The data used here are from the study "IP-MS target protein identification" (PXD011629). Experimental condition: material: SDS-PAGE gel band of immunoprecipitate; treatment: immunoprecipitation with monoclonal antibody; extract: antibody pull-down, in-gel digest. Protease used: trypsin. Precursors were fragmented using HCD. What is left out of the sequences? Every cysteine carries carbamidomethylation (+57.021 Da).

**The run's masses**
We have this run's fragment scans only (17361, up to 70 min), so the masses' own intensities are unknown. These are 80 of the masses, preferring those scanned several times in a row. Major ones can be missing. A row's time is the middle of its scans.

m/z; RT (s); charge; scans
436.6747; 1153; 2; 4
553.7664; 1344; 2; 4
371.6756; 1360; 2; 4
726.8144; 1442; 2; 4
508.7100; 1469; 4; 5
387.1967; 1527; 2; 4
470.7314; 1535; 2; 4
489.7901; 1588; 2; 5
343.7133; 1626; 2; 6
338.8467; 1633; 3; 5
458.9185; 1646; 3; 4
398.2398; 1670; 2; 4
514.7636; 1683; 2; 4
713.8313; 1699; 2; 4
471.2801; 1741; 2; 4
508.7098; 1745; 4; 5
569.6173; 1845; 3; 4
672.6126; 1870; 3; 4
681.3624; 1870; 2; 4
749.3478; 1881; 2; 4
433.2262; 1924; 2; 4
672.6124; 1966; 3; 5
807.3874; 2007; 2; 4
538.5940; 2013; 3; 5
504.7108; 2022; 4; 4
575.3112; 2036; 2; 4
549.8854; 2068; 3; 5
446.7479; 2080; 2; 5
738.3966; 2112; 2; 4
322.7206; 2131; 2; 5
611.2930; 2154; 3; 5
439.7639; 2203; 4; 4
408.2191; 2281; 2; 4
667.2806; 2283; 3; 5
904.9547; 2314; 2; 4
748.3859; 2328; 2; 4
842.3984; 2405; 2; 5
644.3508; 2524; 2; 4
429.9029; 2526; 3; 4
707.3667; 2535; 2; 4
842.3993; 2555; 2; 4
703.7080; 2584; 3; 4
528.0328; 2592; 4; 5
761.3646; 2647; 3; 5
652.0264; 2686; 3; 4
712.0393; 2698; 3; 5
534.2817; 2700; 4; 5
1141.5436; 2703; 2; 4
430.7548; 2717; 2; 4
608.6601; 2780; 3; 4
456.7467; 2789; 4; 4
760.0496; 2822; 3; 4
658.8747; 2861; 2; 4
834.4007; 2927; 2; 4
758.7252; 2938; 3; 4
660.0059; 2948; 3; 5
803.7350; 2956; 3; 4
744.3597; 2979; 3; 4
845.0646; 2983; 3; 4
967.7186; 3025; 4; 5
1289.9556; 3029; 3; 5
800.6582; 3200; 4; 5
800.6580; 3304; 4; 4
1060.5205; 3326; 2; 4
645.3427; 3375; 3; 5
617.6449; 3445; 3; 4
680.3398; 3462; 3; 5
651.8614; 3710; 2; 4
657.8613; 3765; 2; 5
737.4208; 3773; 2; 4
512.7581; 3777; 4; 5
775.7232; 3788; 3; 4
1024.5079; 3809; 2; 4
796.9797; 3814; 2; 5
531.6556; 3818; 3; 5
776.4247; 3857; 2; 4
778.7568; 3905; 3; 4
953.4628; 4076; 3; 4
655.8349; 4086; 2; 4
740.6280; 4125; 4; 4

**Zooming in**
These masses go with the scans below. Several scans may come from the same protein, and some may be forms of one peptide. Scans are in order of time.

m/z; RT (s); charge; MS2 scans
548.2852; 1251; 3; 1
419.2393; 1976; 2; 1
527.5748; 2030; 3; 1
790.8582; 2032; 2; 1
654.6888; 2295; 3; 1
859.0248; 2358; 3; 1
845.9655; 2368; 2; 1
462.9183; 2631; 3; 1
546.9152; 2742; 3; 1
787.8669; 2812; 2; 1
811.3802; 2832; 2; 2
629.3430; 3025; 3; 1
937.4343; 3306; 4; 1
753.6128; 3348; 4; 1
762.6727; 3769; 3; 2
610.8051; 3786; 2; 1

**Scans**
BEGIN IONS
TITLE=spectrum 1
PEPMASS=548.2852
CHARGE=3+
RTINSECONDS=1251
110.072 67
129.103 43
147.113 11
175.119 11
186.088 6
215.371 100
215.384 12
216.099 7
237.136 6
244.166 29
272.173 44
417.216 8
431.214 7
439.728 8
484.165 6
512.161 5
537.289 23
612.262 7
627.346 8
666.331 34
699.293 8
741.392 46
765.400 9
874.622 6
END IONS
Identified fragments: 110.072 [immonium H], 175.119 [y1], 237.136 [HV internal], 272.173 [y2], 431.214 [b7-NH3^2], 439.728 [b7^2], 537.289 [y4], 627.346 [b5], 666.331 [y5], 741.392 [b6], 765.400 [y6]
Proposed sequence: RVLEENHVEHQPR (near certain, 99%)

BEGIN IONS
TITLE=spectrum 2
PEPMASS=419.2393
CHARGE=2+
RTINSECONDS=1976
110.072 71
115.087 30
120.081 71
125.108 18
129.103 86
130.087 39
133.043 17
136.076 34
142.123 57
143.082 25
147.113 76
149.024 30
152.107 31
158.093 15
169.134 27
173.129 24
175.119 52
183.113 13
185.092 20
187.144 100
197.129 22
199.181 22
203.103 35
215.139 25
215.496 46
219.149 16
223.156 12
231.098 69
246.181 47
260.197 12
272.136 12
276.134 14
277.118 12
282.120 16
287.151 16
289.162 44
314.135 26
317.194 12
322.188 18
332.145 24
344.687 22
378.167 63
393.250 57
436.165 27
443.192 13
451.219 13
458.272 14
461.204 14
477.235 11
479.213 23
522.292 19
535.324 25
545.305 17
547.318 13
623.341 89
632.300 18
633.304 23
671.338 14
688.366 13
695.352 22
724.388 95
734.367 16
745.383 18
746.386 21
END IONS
Identified fragments: 120.081 [immonium F], 129.103 [y1-H2O], 130.087 [y1-NH3], 147.113 [y1], 187.144 [a2], 197.129 [b2-H2O], 215.139 [b2], 246.181 [y2], 314.135 [TTE-H2O internal], 332.145 [TTE internal], 378.167 [TEF internal], 393.250 [y3], 477.235 [TEFV internal], 479.213 [TTEF internal], 522.292 [y4], 623.341 [y5], 724.388 [y6]
Proposed sequence: LTTEFVK (near certain, 99%)

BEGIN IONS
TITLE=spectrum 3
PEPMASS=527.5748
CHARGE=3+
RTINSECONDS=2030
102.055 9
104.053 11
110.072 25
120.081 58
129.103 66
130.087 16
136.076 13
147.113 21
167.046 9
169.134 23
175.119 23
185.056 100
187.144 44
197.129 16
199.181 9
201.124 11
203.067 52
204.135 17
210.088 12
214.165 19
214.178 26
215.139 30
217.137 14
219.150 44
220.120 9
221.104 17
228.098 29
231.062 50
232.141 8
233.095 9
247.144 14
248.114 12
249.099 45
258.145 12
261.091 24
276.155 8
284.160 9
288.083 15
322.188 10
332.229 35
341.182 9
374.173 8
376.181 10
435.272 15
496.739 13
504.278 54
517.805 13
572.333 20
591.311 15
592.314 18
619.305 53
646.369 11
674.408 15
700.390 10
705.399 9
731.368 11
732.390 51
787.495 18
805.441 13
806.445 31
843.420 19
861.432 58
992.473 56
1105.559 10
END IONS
Identified fragments: 102.055 [immonium E], 104.053 [immonium M], 129.103 [y1-H2O], 130.087 [y1-NH3], 147.113 [y1], 203.067 [a2], 204.135 [y2], 231.062 [b2], 288.083 [b3], 332.229 [y3], 374.173 [LME internal], 496.739 [y9^2], 504.278 [y5], 619.305 [y6], 732.390 [y7], 843.420 [y8-H2O], 861.432 [y8], 992.473 [y9], 1105.559 [y10]
Proposed sequence: DDGSTLMEIDGDKGK (near certain, 99%)

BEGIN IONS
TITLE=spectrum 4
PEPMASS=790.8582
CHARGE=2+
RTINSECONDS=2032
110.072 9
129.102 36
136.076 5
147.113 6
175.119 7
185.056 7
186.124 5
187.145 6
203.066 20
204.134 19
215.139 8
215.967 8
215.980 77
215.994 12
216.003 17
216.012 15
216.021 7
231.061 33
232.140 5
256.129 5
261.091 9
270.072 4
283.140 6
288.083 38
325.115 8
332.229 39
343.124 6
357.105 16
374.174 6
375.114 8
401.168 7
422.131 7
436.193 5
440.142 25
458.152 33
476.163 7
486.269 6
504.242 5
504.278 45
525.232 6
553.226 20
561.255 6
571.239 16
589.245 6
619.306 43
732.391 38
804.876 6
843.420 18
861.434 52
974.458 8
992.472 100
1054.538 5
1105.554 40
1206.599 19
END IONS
The same neutral mass as scan 3, at another charge and at about the same time. Recurring here: that scan's y2, y3, y5, y6, y7, y8, y9 and y10.
Identified fragments: 129.102 [y1-H2O], 147.113 [y1], 186.124 [y2-H2O], 187.145 [TL-CO internal], 203.066 [a2], 204.134 [y2], 215.139 [TL internal], 231.061 [b2], 261.091 [ME internal], 270.072 [b3-H2O], 288.083 [b3], 332.229 [y3], 357.105 [b4-H2O], 374.174 [LME internal], 375.114 [b4], 401.168 [IDGD internal], 458.152 [b5-H2O], 476.163 [b5], 486.269 [y5-H2O], 504.278 [y5], 561.255 [a6], 571.239 [b6-H2O], 589.245 [b6], 619.306 [y6], 732.391 [y7], 843.420 [y8-H2O], 861.434 [y8], 974.458 [y9-H2O], 992.472 [y9], 1105.554 [y10], 1206.599 [y11]
Proposed sequence: DDGSTLMEIDGDKGK (near certain, 99%)

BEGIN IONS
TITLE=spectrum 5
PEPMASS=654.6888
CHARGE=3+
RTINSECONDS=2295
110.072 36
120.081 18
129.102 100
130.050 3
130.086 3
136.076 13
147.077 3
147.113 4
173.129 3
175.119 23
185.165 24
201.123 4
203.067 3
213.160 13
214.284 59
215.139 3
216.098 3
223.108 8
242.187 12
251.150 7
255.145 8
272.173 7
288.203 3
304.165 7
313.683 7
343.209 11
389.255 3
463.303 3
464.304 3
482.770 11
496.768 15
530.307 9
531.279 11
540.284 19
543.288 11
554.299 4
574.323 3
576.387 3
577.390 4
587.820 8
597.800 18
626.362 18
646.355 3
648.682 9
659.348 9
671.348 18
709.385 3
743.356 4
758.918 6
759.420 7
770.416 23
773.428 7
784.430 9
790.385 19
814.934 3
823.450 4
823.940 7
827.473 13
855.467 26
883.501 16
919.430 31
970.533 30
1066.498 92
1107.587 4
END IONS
Identified fragments: 110.072 [immonium H], 175.119 [y1], 255.145 [y2-NH3], 272.173 [y2], 343.209 [y3], 496.768 [b9^2], 531.279 [b10-H2O^2], 540.284 [b10^2], 543.288 [y5], 554.299 [y10^2], 587.820 [b11-H2O^2], 646.355 [b12^2], 648.682 [prec-H2O^3], 671.348 [y6], 770.416 [y7], 784.430 [b7], 827.473 [a8], 855.467 [b8], 883.501 [y8], 970.533 [y9], 1107.587 [y10]
Proposed sequence: DRLALSQAHSLVQAEAPR (near certain, 99%)

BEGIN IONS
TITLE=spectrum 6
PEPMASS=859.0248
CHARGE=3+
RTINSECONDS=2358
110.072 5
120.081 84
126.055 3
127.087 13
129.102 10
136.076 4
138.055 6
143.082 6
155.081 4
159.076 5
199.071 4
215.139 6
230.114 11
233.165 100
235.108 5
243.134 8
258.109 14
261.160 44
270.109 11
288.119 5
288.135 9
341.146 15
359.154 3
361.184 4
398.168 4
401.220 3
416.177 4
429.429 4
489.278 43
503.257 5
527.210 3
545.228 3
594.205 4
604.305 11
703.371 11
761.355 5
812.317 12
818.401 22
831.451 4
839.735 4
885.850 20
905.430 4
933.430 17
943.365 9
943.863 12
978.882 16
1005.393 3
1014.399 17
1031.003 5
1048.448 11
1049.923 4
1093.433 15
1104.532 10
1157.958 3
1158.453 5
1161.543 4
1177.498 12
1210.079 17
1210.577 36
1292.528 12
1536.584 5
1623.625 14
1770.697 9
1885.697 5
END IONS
Identified fragments: 120.081 [immonium F], 129.102 [y1-H2O], 143.082 [AA internal], 159.076 [SA internal], 215.139 [LE-CO internal], 230.114 [SAA internal], 233.165 [a2], 235.108 [FS internal], 243.134 [LE internal], 258.109 [AAD internal], 261.160 [b2], 270.109 [ESA-H2O internal], 288.119 [ESA internal], 359.154 [ESAA internal], 489.278 [y4], 604.305 [y5], 703.371 [y6], 812.317 [y14^2], 818.401 [y7], 885.850 [y15^2], 933.430 [y8], 943.365 [y16^2], 943.863 [y16^2+i], 978.882 [y17^2], 1005.393 [y18-H2O^2], 1014.399 [y18^2], 1048.448 [y9], 1049.923 [y19^2], 1093.433 [y20^2], 1157.958 [y21^2], 1158.453 [y21^2+i], 1177.498 [y10], 1292.528 [y11], 1536.584 [y13], 1623.625 [y14], 1770.697 [y15]
Proposed sequence: FLESAAADFSDEDEDDDVDGREK (near certain, 99%)

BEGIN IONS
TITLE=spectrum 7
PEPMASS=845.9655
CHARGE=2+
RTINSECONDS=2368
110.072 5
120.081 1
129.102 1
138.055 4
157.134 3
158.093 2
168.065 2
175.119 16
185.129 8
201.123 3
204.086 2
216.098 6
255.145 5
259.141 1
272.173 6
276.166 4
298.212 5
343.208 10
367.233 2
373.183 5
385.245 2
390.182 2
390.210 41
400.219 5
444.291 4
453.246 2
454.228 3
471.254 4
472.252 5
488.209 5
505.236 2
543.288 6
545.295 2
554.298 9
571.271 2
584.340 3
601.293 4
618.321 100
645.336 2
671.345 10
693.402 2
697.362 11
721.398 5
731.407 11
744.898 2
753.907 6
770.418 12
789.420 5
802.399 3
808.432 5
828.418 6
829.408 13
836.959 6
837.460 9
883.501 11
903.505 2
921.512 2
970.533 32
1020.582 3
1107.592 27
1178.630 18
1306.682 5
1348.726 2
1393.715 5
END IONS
Against scan 5, this peptide measures about 271.13 Da lighter. The peaks in common include that scan's y3, y5, y6, y7, y8, y9, y10 and y10^2. Moved by the same mass: scan 5's b8 to 584.340 (b6 here).
Identified fragments: 110.072 [immonium H], 157.134 [a2], 158.093 [y1-NH3], 175.119 [y1], 185.129 [b2], 201.123 [LS internal], 216.098 [SQ internal], 255.145 [y2-NH3], 272.173 [y2], 298.212 [b3], 343.208 [y3], 367.233 [b4-H2O], 385.245 [b4], 400.219 [ALSQ internal], 472.252 [y4], 543.288 [y5], 545.295 [y10-H2O^2], 554.298 [y10^2], 584.340 [b6], 645.336 [y12-NH3^2], 671.345 [y6], 693.402 [a7], 697.362 [y13^2], 721.398 [b7], 744.898 [y14-H2O^2], 753.907 [y14^2], 770.418 [y7], 789.420 [y15^2], 808.432 [b8], 836.959 [prec-H2O^2], 837.460 [prec-NH3^2], 883.501 [y8], 903.505 [b9-H2O], 921.512 [b9], 970.533 [y9], 1020.582 [b10], 1107.592 [y10], 1178.630 [y11], 1306.682 [y12], 1348.726 [b13], 1393.715 [y13]
Proposed sequence: LALSQAHSLVQAEAPR (near certain, 99%)

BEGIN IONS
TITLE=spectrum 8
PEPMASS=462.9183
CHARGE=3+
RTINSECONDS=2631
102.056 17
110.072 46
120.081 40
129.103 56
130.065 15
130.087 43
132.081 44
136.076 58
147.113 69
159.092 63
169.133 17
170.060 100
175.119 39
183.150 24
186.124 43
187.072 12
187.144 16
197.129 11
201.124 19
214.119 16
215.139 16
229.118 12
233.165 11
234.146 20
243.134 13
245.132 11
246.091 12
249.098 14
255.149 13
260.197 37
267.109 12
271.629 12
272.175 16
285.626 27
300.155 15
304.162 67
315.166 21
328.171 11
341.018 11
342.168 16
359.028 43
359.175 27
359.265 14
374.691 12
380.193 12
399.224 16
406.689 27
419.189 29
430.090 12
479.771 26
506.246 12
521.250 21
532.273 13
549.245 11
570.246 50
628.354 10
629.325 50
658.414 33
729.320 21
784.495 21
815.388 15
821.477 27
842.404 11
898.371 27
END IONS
Identified fragments: 102.056 [immonium E], 110.072 [immonium H], 129.103 [y1-H2O], 130.087 [y1-NH3], 136.076 [immonium Y], 147.113 [y1], 159.092 [immonium W], 260.197 [y2], 272.175 [a2], 300.155 [GEI internal], 359.265 [y3], 380.193 [IEH internal], 399.224 [GEIV internal], 479.771 [y8^2], 658.414 [y6], 821.477 [y7]
Proposed sequence: WIEHYGEIVIK (near certain, 99%)
Looks chimeric with: IMNVIGEPIDER, charge 3, m/z 462.57; its peaks: 175.119 [y1], 245.132 [b2], 304.162 [y2], 359.175 [b3], 419.189 [y3], 532.273 [y4], 629.325 [y5], 815.388 [y7]

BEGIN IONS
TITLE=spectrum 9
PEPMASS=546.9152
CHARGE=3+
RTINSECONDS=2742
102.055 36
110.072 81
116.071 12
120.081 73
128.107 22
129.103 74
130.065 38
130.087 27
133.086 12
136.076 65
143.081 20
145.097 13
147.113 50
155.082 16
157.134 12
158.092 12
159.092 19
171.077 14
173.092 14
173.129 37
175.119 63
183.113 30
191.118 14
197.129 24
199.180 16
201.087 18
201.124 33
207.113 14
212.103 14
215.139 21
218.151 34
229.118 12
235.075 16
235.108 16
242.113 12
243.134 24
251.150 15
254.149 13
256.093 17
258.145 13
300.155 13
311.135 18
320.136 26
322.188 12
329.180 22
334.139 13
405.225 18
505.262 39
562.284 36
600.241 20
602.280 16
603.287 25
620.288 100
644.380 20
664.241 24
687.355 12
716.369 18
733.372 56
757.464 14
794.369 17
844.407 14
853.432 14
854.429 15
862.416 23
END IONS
Identified fragments: 102.055 [immonium E], 129.103 [y1-H2O], 130.087 [y1-NH3], 147.113 [y1], 159.092 [immonium W], 171.077 [b2-CH4SO], 201.124 [y2-NH3], 218.151 [y2], 235.075 [b2], 329.180 [y3-H2O], 505.262 [y5], 600.241 [b6-CH4SO], 602.280 [y6-H2O], 620.288 [y6], 664.241 [b6], 733.372 [y7], 844.407 [y8-H2O], 862.416 [y8]
Proposed sequence: M[Oxidation]SGGWELELN[Deamidated]GTEAK (very likely, 95%)

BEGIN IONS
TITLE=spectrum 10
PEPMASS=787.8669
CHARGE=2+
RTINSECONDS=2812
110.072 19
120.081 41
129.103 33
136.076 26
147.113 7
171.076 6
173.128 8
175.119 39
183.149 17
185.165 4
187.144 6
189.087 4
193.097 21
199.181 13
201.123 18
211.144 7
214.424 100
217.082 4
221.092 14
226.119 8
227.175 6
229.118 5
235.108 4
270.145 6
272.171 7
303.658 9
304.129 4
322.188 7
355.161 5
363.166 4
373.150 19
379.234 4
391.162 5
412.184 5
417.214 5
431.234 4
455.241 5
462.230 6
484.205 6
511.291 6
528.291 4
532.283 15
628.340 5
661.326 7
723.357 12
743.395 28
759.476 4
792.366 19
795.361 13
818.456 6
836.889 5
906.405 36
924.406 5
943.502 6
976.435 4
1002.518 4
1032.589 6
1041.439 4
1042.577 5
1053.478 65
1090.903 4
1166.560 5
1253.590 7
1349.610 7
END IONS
Identified fragments: 120.081 [immonium F], 136.076 [immonium Y], 175.119 [y1], 193.097 [a2], 221.092 [b2], 304.129 [b3-H2O], 391.162 [b4-H2O], 431.234 [y3], 532.283 [y4], 661.326 [y5], 792.366 [y6], 906.405 [y7], 1053.478 [y8], 1166.560 [y9], 1253.590 [y10]
Proposed sequence: GYTSIFNMETQQR (near certain, 99%)

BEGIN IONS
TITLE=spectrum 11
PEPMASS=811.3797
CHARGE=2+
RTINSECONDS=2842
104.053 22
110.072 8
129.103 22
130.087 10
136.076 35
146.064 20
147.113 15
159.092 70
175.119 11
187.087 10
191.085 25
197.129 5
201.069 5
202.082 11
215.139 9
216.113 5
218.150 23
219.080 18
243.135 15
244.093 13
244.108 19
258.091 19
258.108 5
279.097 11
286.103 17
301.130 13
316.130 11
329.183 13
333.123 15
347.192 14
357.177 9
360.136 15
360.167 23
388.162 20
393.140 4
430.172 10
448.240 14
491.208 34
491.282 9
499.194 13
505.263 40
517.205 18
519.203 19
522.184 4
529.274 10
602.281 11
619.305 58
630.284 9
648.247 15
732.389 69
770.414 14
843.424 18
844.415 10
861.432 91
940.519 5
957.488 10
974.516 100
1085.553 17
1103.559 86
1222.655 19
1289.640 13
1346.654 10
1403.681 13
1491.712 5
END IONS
Relative to scan 9, this peptide measures about 16.98 Da lighter. Shared peaks include that scan's y1, y2 and y5.
Identified fragments: 104.053 [immonium M], 129.103 [y1-H2O], 130.087 [y1-NH3], 147.113 [y1], 159.092 [immonium W], 191.085 [a2], 201.069 [b2-H2O], 202.082 [SGG internal], 215.139 [EL-CO internal], 216.113 [GW-CO internal], 218.150 [y2], 219.080 [b2], 243.135 [EL internal], 244.108 [GW internal], 258.091 [b3-H2O], 301.130 [GGW internal], 316.130 [WE internal], 329.183 [y3-H2O], 333.123 [b4], 347.192 [y3], 357.177 [ELN internal], 388.162 [SGGW internal], 430.172 [GGWE internal], 448.240 [y4], 491.208 [a5], 505.263 [y5], 519.203 [b5], 602.281 [y6-NH3], 619.305 [y6], 648.247 [b6], 732.389 [y7], 843.424 [y8-H2O], 861.432 [y8], 957.488 [y9-NH3], 974.516 [y9], 1085.553 [y10-H2O], 1103.559 [y10], 1289.640 [y11], 1346.654 [y12], 1403.681 [y13]
Proposed sequence: MSGGWELELNGTEAK (near certain, 99%)

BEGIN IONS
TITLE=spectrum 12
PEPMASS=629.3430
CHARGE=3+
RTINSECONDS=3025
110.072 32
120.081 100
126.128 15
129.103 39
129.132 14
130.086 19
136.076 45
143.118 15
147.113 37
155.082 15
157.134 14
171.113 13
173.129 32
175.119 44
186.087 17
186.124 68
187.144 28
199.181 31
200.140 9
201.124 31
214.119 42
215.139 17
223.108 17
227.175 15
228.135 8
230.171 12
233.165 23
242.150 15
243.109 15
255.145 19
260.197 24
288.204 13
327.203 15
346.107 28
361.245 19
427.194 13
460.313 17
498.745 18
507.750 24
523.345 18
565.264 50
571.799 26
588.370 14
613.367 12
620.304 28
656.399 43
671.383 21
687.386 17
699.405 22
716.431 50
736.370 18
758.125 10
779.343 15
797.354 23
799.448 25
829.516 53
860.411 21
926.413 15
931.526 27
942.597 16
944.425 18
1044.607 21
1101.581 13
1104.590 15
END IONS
Identified fragments: 120.081 [immonium F], 129.103 [y1-H2O], 130.086 [y1-NH3], 147.113 [y1], 155.082 [b2], 214.119 [a3], 243.109 [GQG internal], 260.197 [y2], 361.245 [y3], 427.194 [b5], 460.313 [y4], 588.370 [y5], 699.405 [y6-NH3], 716.431 [y6], 779.343 [b9-H2O], 797.354 [b9], 829.516 [y7], 926.413 [b10-H2O], 942.597 [y8], 944.425 [b10]
Proposed sequence: GPSGQGQGQFLIQQVTLK (near certain, 99%)

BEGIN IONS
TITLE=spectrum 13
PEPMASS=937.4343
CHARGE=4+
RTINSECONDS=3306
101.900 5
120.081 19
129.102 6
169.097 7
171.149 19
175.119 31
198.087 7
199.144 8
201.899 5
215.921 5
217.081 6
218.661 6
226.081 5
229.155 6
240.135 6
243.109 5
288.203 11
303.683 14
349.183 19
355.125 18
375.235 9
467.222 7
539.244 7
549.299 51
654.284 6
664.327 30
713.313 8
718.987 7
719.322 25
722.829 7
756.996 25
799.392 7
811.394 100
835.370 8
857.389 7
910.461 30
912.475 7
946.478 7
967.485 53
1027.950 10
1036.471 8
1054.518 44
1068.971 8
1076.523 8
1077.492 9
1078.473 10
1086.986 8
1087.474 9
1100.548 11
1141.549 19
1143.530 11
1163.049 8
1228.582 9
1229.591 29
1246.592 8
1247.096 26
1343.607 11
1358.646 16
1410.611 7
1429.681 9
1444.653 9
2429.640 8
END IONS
Identified fragments: 120.081 [immonium F], 175.119 [y1], 217.081 [TD internal], 226.081 [b2-NH3], 243.109 [b2], 349.183 [y3], 355.125 [b3-NH3], 467.222 [b4-H2O], 539.244 [b5-NH3], 549.299 [y5], 664.327 [y6], 722.829 [y14^2], 811.394 [y7], 910.461 [y8], 967.485 [y9], 1054.518 [y10], 1141.549 [y11], 1228.582 [y12], 1343.607 [y13], 1410.611 [b26-NH3^2], 1444.653 [y14]
Proposed sequence: QNEIAM[Oxidation]FPHEVNHFFSGSTITDSSSGVFDSISSR (very likely, 90%)

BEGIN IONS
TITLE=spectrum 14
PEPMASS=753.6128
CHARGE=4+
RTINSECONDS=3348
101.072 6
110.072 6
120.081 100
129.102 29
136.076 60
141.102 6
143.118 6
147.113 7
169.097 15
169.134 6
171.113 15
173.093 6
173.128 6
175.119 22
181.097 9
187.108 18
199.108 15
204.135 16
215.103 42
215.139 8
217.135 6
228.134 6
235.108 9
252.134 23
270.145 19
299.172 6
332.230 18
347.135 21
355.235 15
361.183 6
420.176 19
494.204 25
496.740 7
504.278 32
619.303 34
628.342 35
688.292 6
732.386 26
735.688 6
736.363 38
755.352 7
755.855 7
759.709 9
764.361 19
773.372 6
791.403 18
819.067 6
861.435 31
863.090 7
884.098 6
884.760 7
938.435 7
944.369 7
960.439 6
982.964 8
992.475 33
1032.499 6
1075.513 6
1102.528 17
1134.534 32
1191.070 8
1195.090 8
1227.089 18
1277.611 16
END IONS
Against scan 3, this peptide measures about 1430.72 Da heavier. Shared peaks include that scan's y2, y3, y5, y6, y7, y8, y9 and y9^2.
Identified fragments: 120.081 [immonium F], 129.102 [y1-H2O], 143.118 [IG-CO internal], 147.113 [y1], 171.113 [IG internal], 173.093 [TA internal], 181.097 [PT-H2O internal], 187.108 [a2], 199.108 [PT internal], 204.135 [y2], 215.103 [b2], 215.139 [TL internal], 252.134 [PTA-H2O internal], 270.145 [PTA internal], 332.230 [y3], 496.740 [y9^2], 504.278 [y5], 619.303 [y6], 732.386 [y7], 861.435 [y8], 884.098 [y25^3], 982.964 [y18^2], 992.475 [y9], 1032.499 [y19^2], 1102.528 [y21-CH4SO^2], 1134.534 [y21^2], 1191.070 [y22^2]
Proposed sequence: VDFPTAIGM[Oxidation]VVERDDGSTLMEIDGDKGK (near certain, 99%)

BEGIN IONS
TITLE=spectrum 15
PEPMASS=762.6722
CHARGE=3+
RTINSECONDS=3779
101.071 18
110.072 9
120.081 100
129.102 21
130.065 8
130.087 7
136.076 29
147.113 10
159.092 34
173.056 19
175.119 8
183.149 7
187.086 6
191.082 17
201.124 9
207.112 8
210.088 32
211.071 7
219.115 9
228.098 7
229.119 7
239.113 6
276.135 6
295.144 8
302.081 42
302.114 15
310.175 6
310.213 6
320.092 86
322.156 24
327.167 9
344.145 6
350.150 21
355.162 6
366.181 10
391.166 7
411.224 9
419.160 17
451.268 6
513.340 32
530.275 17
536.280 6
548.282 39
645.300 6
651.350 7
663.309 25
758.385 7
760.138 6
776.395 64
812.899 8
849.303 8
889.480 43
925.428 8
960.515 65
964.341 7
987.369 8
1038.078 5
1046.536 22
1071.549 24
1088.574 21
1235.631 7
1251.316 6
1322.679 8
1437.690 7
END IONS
Identified fragments: 101.071 [immonium Q], 110.072 [immonium H], 120.081 [immonium F], 129.102 [y1-H2O], 130.087 [y1-NH3], 136.076 [immonium Y], 147.113 [y1], 159.092 [immonium W], 173.056 [b2], 201.124 [VE-CO internal], 229.119 [VE internal], 239.113 [HT internal], 276.135 [FQ internal], 302.081 [b3-H2O], 302.114 [DW internal], 310.175 [y2], 320.092 [b3], 344.145 [VED internal], 355.162 [b4-CH4SO], 391.166 [a4], 411.224 [y3], 419.160 [b4], 530.275 [y4-H2O], 536.280 [y9-NH3^2], 548.282 [y4], 645.300 [y5-H2O], 663.309 [y5], 758.385 [y6-H2O], 776.395 [y6], 849.303 [b7], 889.480 [y7], 925.428 [y15-H2O^2], 960.515 [y8], 964.341 [b8], 987.369 [b9-CH4SO], 1071.549 [y9-NH3], 1088.574 [y9], 1235.631 [y10], 1322.679 [y11], 1437.690 [y12]
Proposed sequence: N[Deamidated]GM[Oxidation]VEDWDSFQAILDHTYK (near certain, 98%)

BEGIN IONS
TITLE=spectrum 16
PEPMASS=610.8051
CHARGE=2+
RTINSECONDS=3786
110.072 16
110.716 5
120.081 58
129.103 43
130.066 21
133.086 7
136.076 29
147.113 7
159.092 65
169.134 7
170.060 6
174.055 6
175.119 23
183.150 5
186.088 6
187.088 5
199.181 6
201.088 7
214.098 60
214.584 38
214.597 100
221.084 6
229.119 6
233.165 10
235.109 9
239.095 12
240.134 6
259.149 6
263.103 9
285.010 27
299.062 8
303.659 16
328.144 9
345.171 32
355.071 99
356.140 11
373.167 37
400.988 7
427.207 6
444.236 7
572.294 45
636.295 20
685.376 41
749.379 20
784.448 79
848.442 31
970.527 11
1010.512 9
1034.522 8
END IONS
Identified fragments: 159.092 [immonium W], 175.119 [y1], 345.171 [a2], 373.167 [b2], 444.236 [a3], 572.294 [y5-CH4SO], 636.295 [y5], 685.376 [y6-CH4SO], 749.379 [y6], 784.448 [y7-CH4SO], 848.442 [y7], 970.527 [y8-CH4SO], 1034.522 [y8]
Proposed sequence: WWVLGAWM[Oxidation]R (near certain, 99%)

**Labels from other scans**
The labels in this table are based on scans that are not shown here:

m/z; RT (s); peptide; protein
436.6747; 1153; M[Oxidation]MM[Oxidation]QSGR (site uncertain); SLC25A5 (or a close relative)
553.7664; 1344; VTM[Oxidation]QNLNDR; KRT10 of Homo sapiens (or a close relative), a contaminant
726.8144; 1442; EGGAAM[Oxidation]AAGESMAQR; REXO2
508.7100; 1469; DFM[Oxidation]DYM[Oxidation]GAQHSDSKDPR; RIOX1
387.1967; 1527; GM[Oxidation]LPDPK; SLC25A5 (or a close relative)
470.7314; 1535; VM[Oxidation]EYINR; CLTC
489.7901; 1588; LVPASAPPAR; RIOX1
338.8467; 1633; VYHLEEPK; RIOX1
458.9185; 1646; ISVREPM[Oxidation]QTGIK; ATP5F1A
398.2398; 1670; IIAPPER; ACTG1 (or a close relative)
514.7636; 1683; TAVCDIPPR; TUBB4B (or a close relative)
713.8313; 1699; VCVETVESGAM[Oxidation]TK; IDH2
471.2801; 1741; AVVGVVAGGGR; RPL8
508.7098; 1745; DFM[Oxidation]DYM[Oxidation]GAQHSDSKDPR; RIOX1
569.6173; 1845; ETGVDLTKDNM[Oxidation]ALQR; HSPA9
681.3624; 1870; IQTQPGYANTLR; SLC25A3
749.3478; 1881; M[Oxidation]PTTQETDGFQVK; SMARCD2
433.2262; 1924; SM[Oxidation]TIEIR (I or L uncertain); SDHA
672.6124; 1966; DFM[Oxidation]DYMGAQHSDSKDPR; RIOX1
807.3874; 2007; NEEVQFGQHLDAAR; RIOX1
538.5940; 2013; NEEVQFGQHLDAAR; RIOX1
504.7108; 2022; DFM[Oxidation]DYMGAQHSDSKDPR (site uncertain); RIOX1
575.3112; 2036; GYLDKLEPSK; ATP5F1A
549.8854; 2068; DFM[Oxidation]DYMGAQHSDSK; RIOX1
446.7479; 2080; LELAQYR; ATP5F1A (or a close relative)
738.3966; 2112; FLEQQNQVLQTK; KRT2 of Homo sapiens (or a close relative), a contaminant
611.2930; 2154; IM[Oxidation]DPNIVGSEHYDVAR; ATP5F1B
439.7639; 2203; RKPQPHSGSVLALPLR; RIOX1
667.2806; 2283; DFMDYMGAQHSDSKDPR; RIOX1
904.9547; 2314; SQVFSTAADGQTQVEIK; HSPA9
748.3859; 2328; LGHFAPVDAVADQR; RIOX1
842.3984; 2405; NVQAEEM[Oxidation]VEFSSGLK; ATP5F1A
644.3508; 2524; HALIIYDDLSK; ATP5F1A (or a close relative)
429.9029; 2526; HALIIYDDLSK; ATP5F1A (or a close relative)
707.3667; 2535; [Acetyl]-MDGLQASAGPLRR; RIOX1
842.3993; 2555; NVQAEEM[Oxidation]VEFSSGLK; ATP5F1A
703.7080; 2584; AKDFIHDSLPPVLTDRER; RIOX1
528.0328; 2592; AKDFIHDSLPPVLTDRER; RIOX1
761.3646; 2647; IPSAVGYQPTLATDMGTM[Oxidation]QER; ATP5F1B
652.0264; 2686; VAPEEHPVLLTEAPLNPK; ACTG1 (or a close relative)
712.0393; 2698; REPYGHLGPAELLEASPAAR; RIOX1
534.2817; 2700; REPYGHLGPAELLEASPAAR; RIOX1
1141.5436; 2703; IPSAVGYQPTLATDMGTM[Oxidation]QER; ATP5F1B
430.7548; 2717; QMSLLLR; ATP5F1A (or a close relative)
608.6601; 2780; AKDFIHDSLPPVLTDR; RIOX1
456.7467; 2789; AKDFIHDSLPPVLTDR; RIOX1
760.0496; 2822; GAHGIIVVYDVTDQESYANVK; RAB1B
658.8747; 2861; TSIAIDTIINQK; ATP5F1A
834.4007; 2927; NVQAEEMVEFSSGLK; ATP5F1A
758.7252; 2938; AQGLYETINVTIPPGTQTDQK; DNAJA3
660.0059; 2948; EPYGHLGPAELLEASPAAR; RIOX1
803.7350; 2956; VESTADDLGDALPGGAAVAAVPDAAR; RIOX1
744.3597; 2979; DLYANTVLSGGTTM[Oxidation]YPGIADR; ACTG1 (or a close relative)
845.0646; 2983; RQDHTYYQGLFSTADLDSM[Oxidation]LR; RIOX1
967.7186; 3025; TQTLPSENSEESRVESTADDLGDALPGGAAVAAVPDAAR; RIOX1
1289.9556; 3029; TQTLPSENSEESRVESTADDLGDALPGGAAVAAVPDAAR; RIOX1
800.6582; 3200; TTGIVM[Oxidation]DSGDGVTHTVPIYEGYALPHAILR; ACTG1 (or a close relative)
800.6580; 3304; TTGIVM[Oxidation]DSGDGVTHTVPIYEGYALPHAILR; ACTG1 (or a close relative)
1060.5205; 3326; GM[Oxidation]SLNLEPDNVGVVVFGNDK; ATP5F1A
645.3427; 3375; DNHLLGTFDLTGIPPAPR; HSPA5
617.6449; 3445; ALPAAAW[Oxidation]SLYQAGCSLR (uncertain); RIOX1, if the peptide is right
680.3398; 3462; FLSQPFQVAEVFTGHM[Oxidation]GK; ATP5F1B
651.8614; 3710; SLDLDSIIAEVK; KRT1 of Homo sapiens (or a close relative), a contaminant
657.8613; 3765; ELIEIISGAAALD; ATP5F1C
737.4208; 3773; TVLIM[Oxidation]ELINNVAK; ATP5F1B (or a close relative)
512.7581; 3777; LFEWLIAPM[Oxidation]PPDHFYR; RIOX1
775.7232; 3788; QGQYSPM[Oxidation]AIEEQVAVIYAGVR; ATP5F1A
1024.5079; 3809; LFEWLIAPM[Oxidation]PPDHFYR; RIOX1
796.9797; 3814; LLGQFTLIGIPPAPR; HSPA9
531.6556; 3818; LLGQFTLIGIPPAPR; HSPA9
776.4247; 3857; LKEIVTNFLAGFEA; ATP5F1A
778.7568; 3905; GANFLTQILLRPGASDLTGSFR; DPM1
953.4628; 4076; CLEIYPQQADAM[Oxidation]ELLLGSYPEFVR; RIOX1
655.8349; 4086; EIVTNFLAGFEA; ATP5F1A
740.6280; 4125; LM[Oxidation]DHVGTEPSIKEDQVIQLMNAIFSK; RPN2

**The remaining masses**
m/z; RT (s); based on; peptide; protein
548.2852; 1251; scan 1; RVLEENHVEHQPR; OSBPL3
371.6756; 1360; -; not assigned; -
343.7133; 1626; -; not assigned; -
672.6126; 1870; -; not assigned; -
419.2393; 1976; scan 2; LTTEFVK; MOGS
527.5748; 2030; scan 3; DDGSTLMEIDGDKGK; ACTL6A
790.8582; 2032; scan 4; DDGSTLMEIDGDKGK; ACTL6A
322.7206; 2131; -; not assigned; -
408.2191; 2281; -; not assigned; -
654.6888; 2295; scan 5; DRLALSQAHSLVQAEAPR; TIMM29
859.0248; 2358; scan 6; FLESAAADFSDEDEDDDVDGREK; STRN
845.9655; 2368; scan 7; LALSQAHSLVQAEAPR; TIMM29
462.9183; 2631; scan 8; WIEHYGEIVIK; OSBPL3
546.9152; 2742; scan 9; M[Oxidation]SGGWELELN[Deamidated]GTEAK; C1QBP
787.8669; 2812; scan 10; GYTSIFNMETQQR; STRN
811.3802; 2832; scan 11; MSGGWELELNGTEAK; C1QBP
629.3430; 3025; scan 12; GPSGQGQGQFLIQQVTLK; MOGS
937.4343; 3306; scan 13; QNEIAM[Oxidation]FPHEVNHFFSGSTITDSSSGVFDSISSR; OSBPL3
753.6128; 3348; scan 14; VDFPTAIGM[Oxidation]VVERDDGSTLMEIDGDKGK; ACTL6A
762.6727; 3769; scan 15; N[Deamidated]GM[Oxidation]VEDWDSFQAILDHTYK; ACTL6A
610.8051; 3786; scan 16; WWVLGAWM[Oxidation]R; TIMM29

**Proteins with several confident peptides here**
- Scans 1, 8 and 13: 3 peptides of Oxysterol-binding protein-related protein 3 (OSBPL3, Q9H4L5, Homo sapiens). These scans cover residues 149-182, 699-709 and 841-853 of its 887 residues.
- Scans 2 and 12: 2 peptides of Mannosyl-oligosaccharide glucosidase (MOGS, Q13724, Homo sapiens). These scans cover residues 168-174 and 310-327 of its 837 residues.
- Scans 3, 4, 14 and 15: 3 peptides of Actin-like protein 6A (ACTL6A, O96019, Homo sapiens). These scans cover residues 35-62 and 90-108 of its 429 residues.
- Scans 5, 7 and 16: 3 peptides of Mitochondrial import inner membrane translocase subunit Tim29 (TIMM29, Q9BSF4, Homo sapiens). These scans cover residues 172-180 and 243-260 of its 260 residues.
- Scans 6 and 10: 2 peptides of Striatin (STRN, O43815, Homo sapiens). These scans cover residues 236-258 and 637-649 of its 780 residues.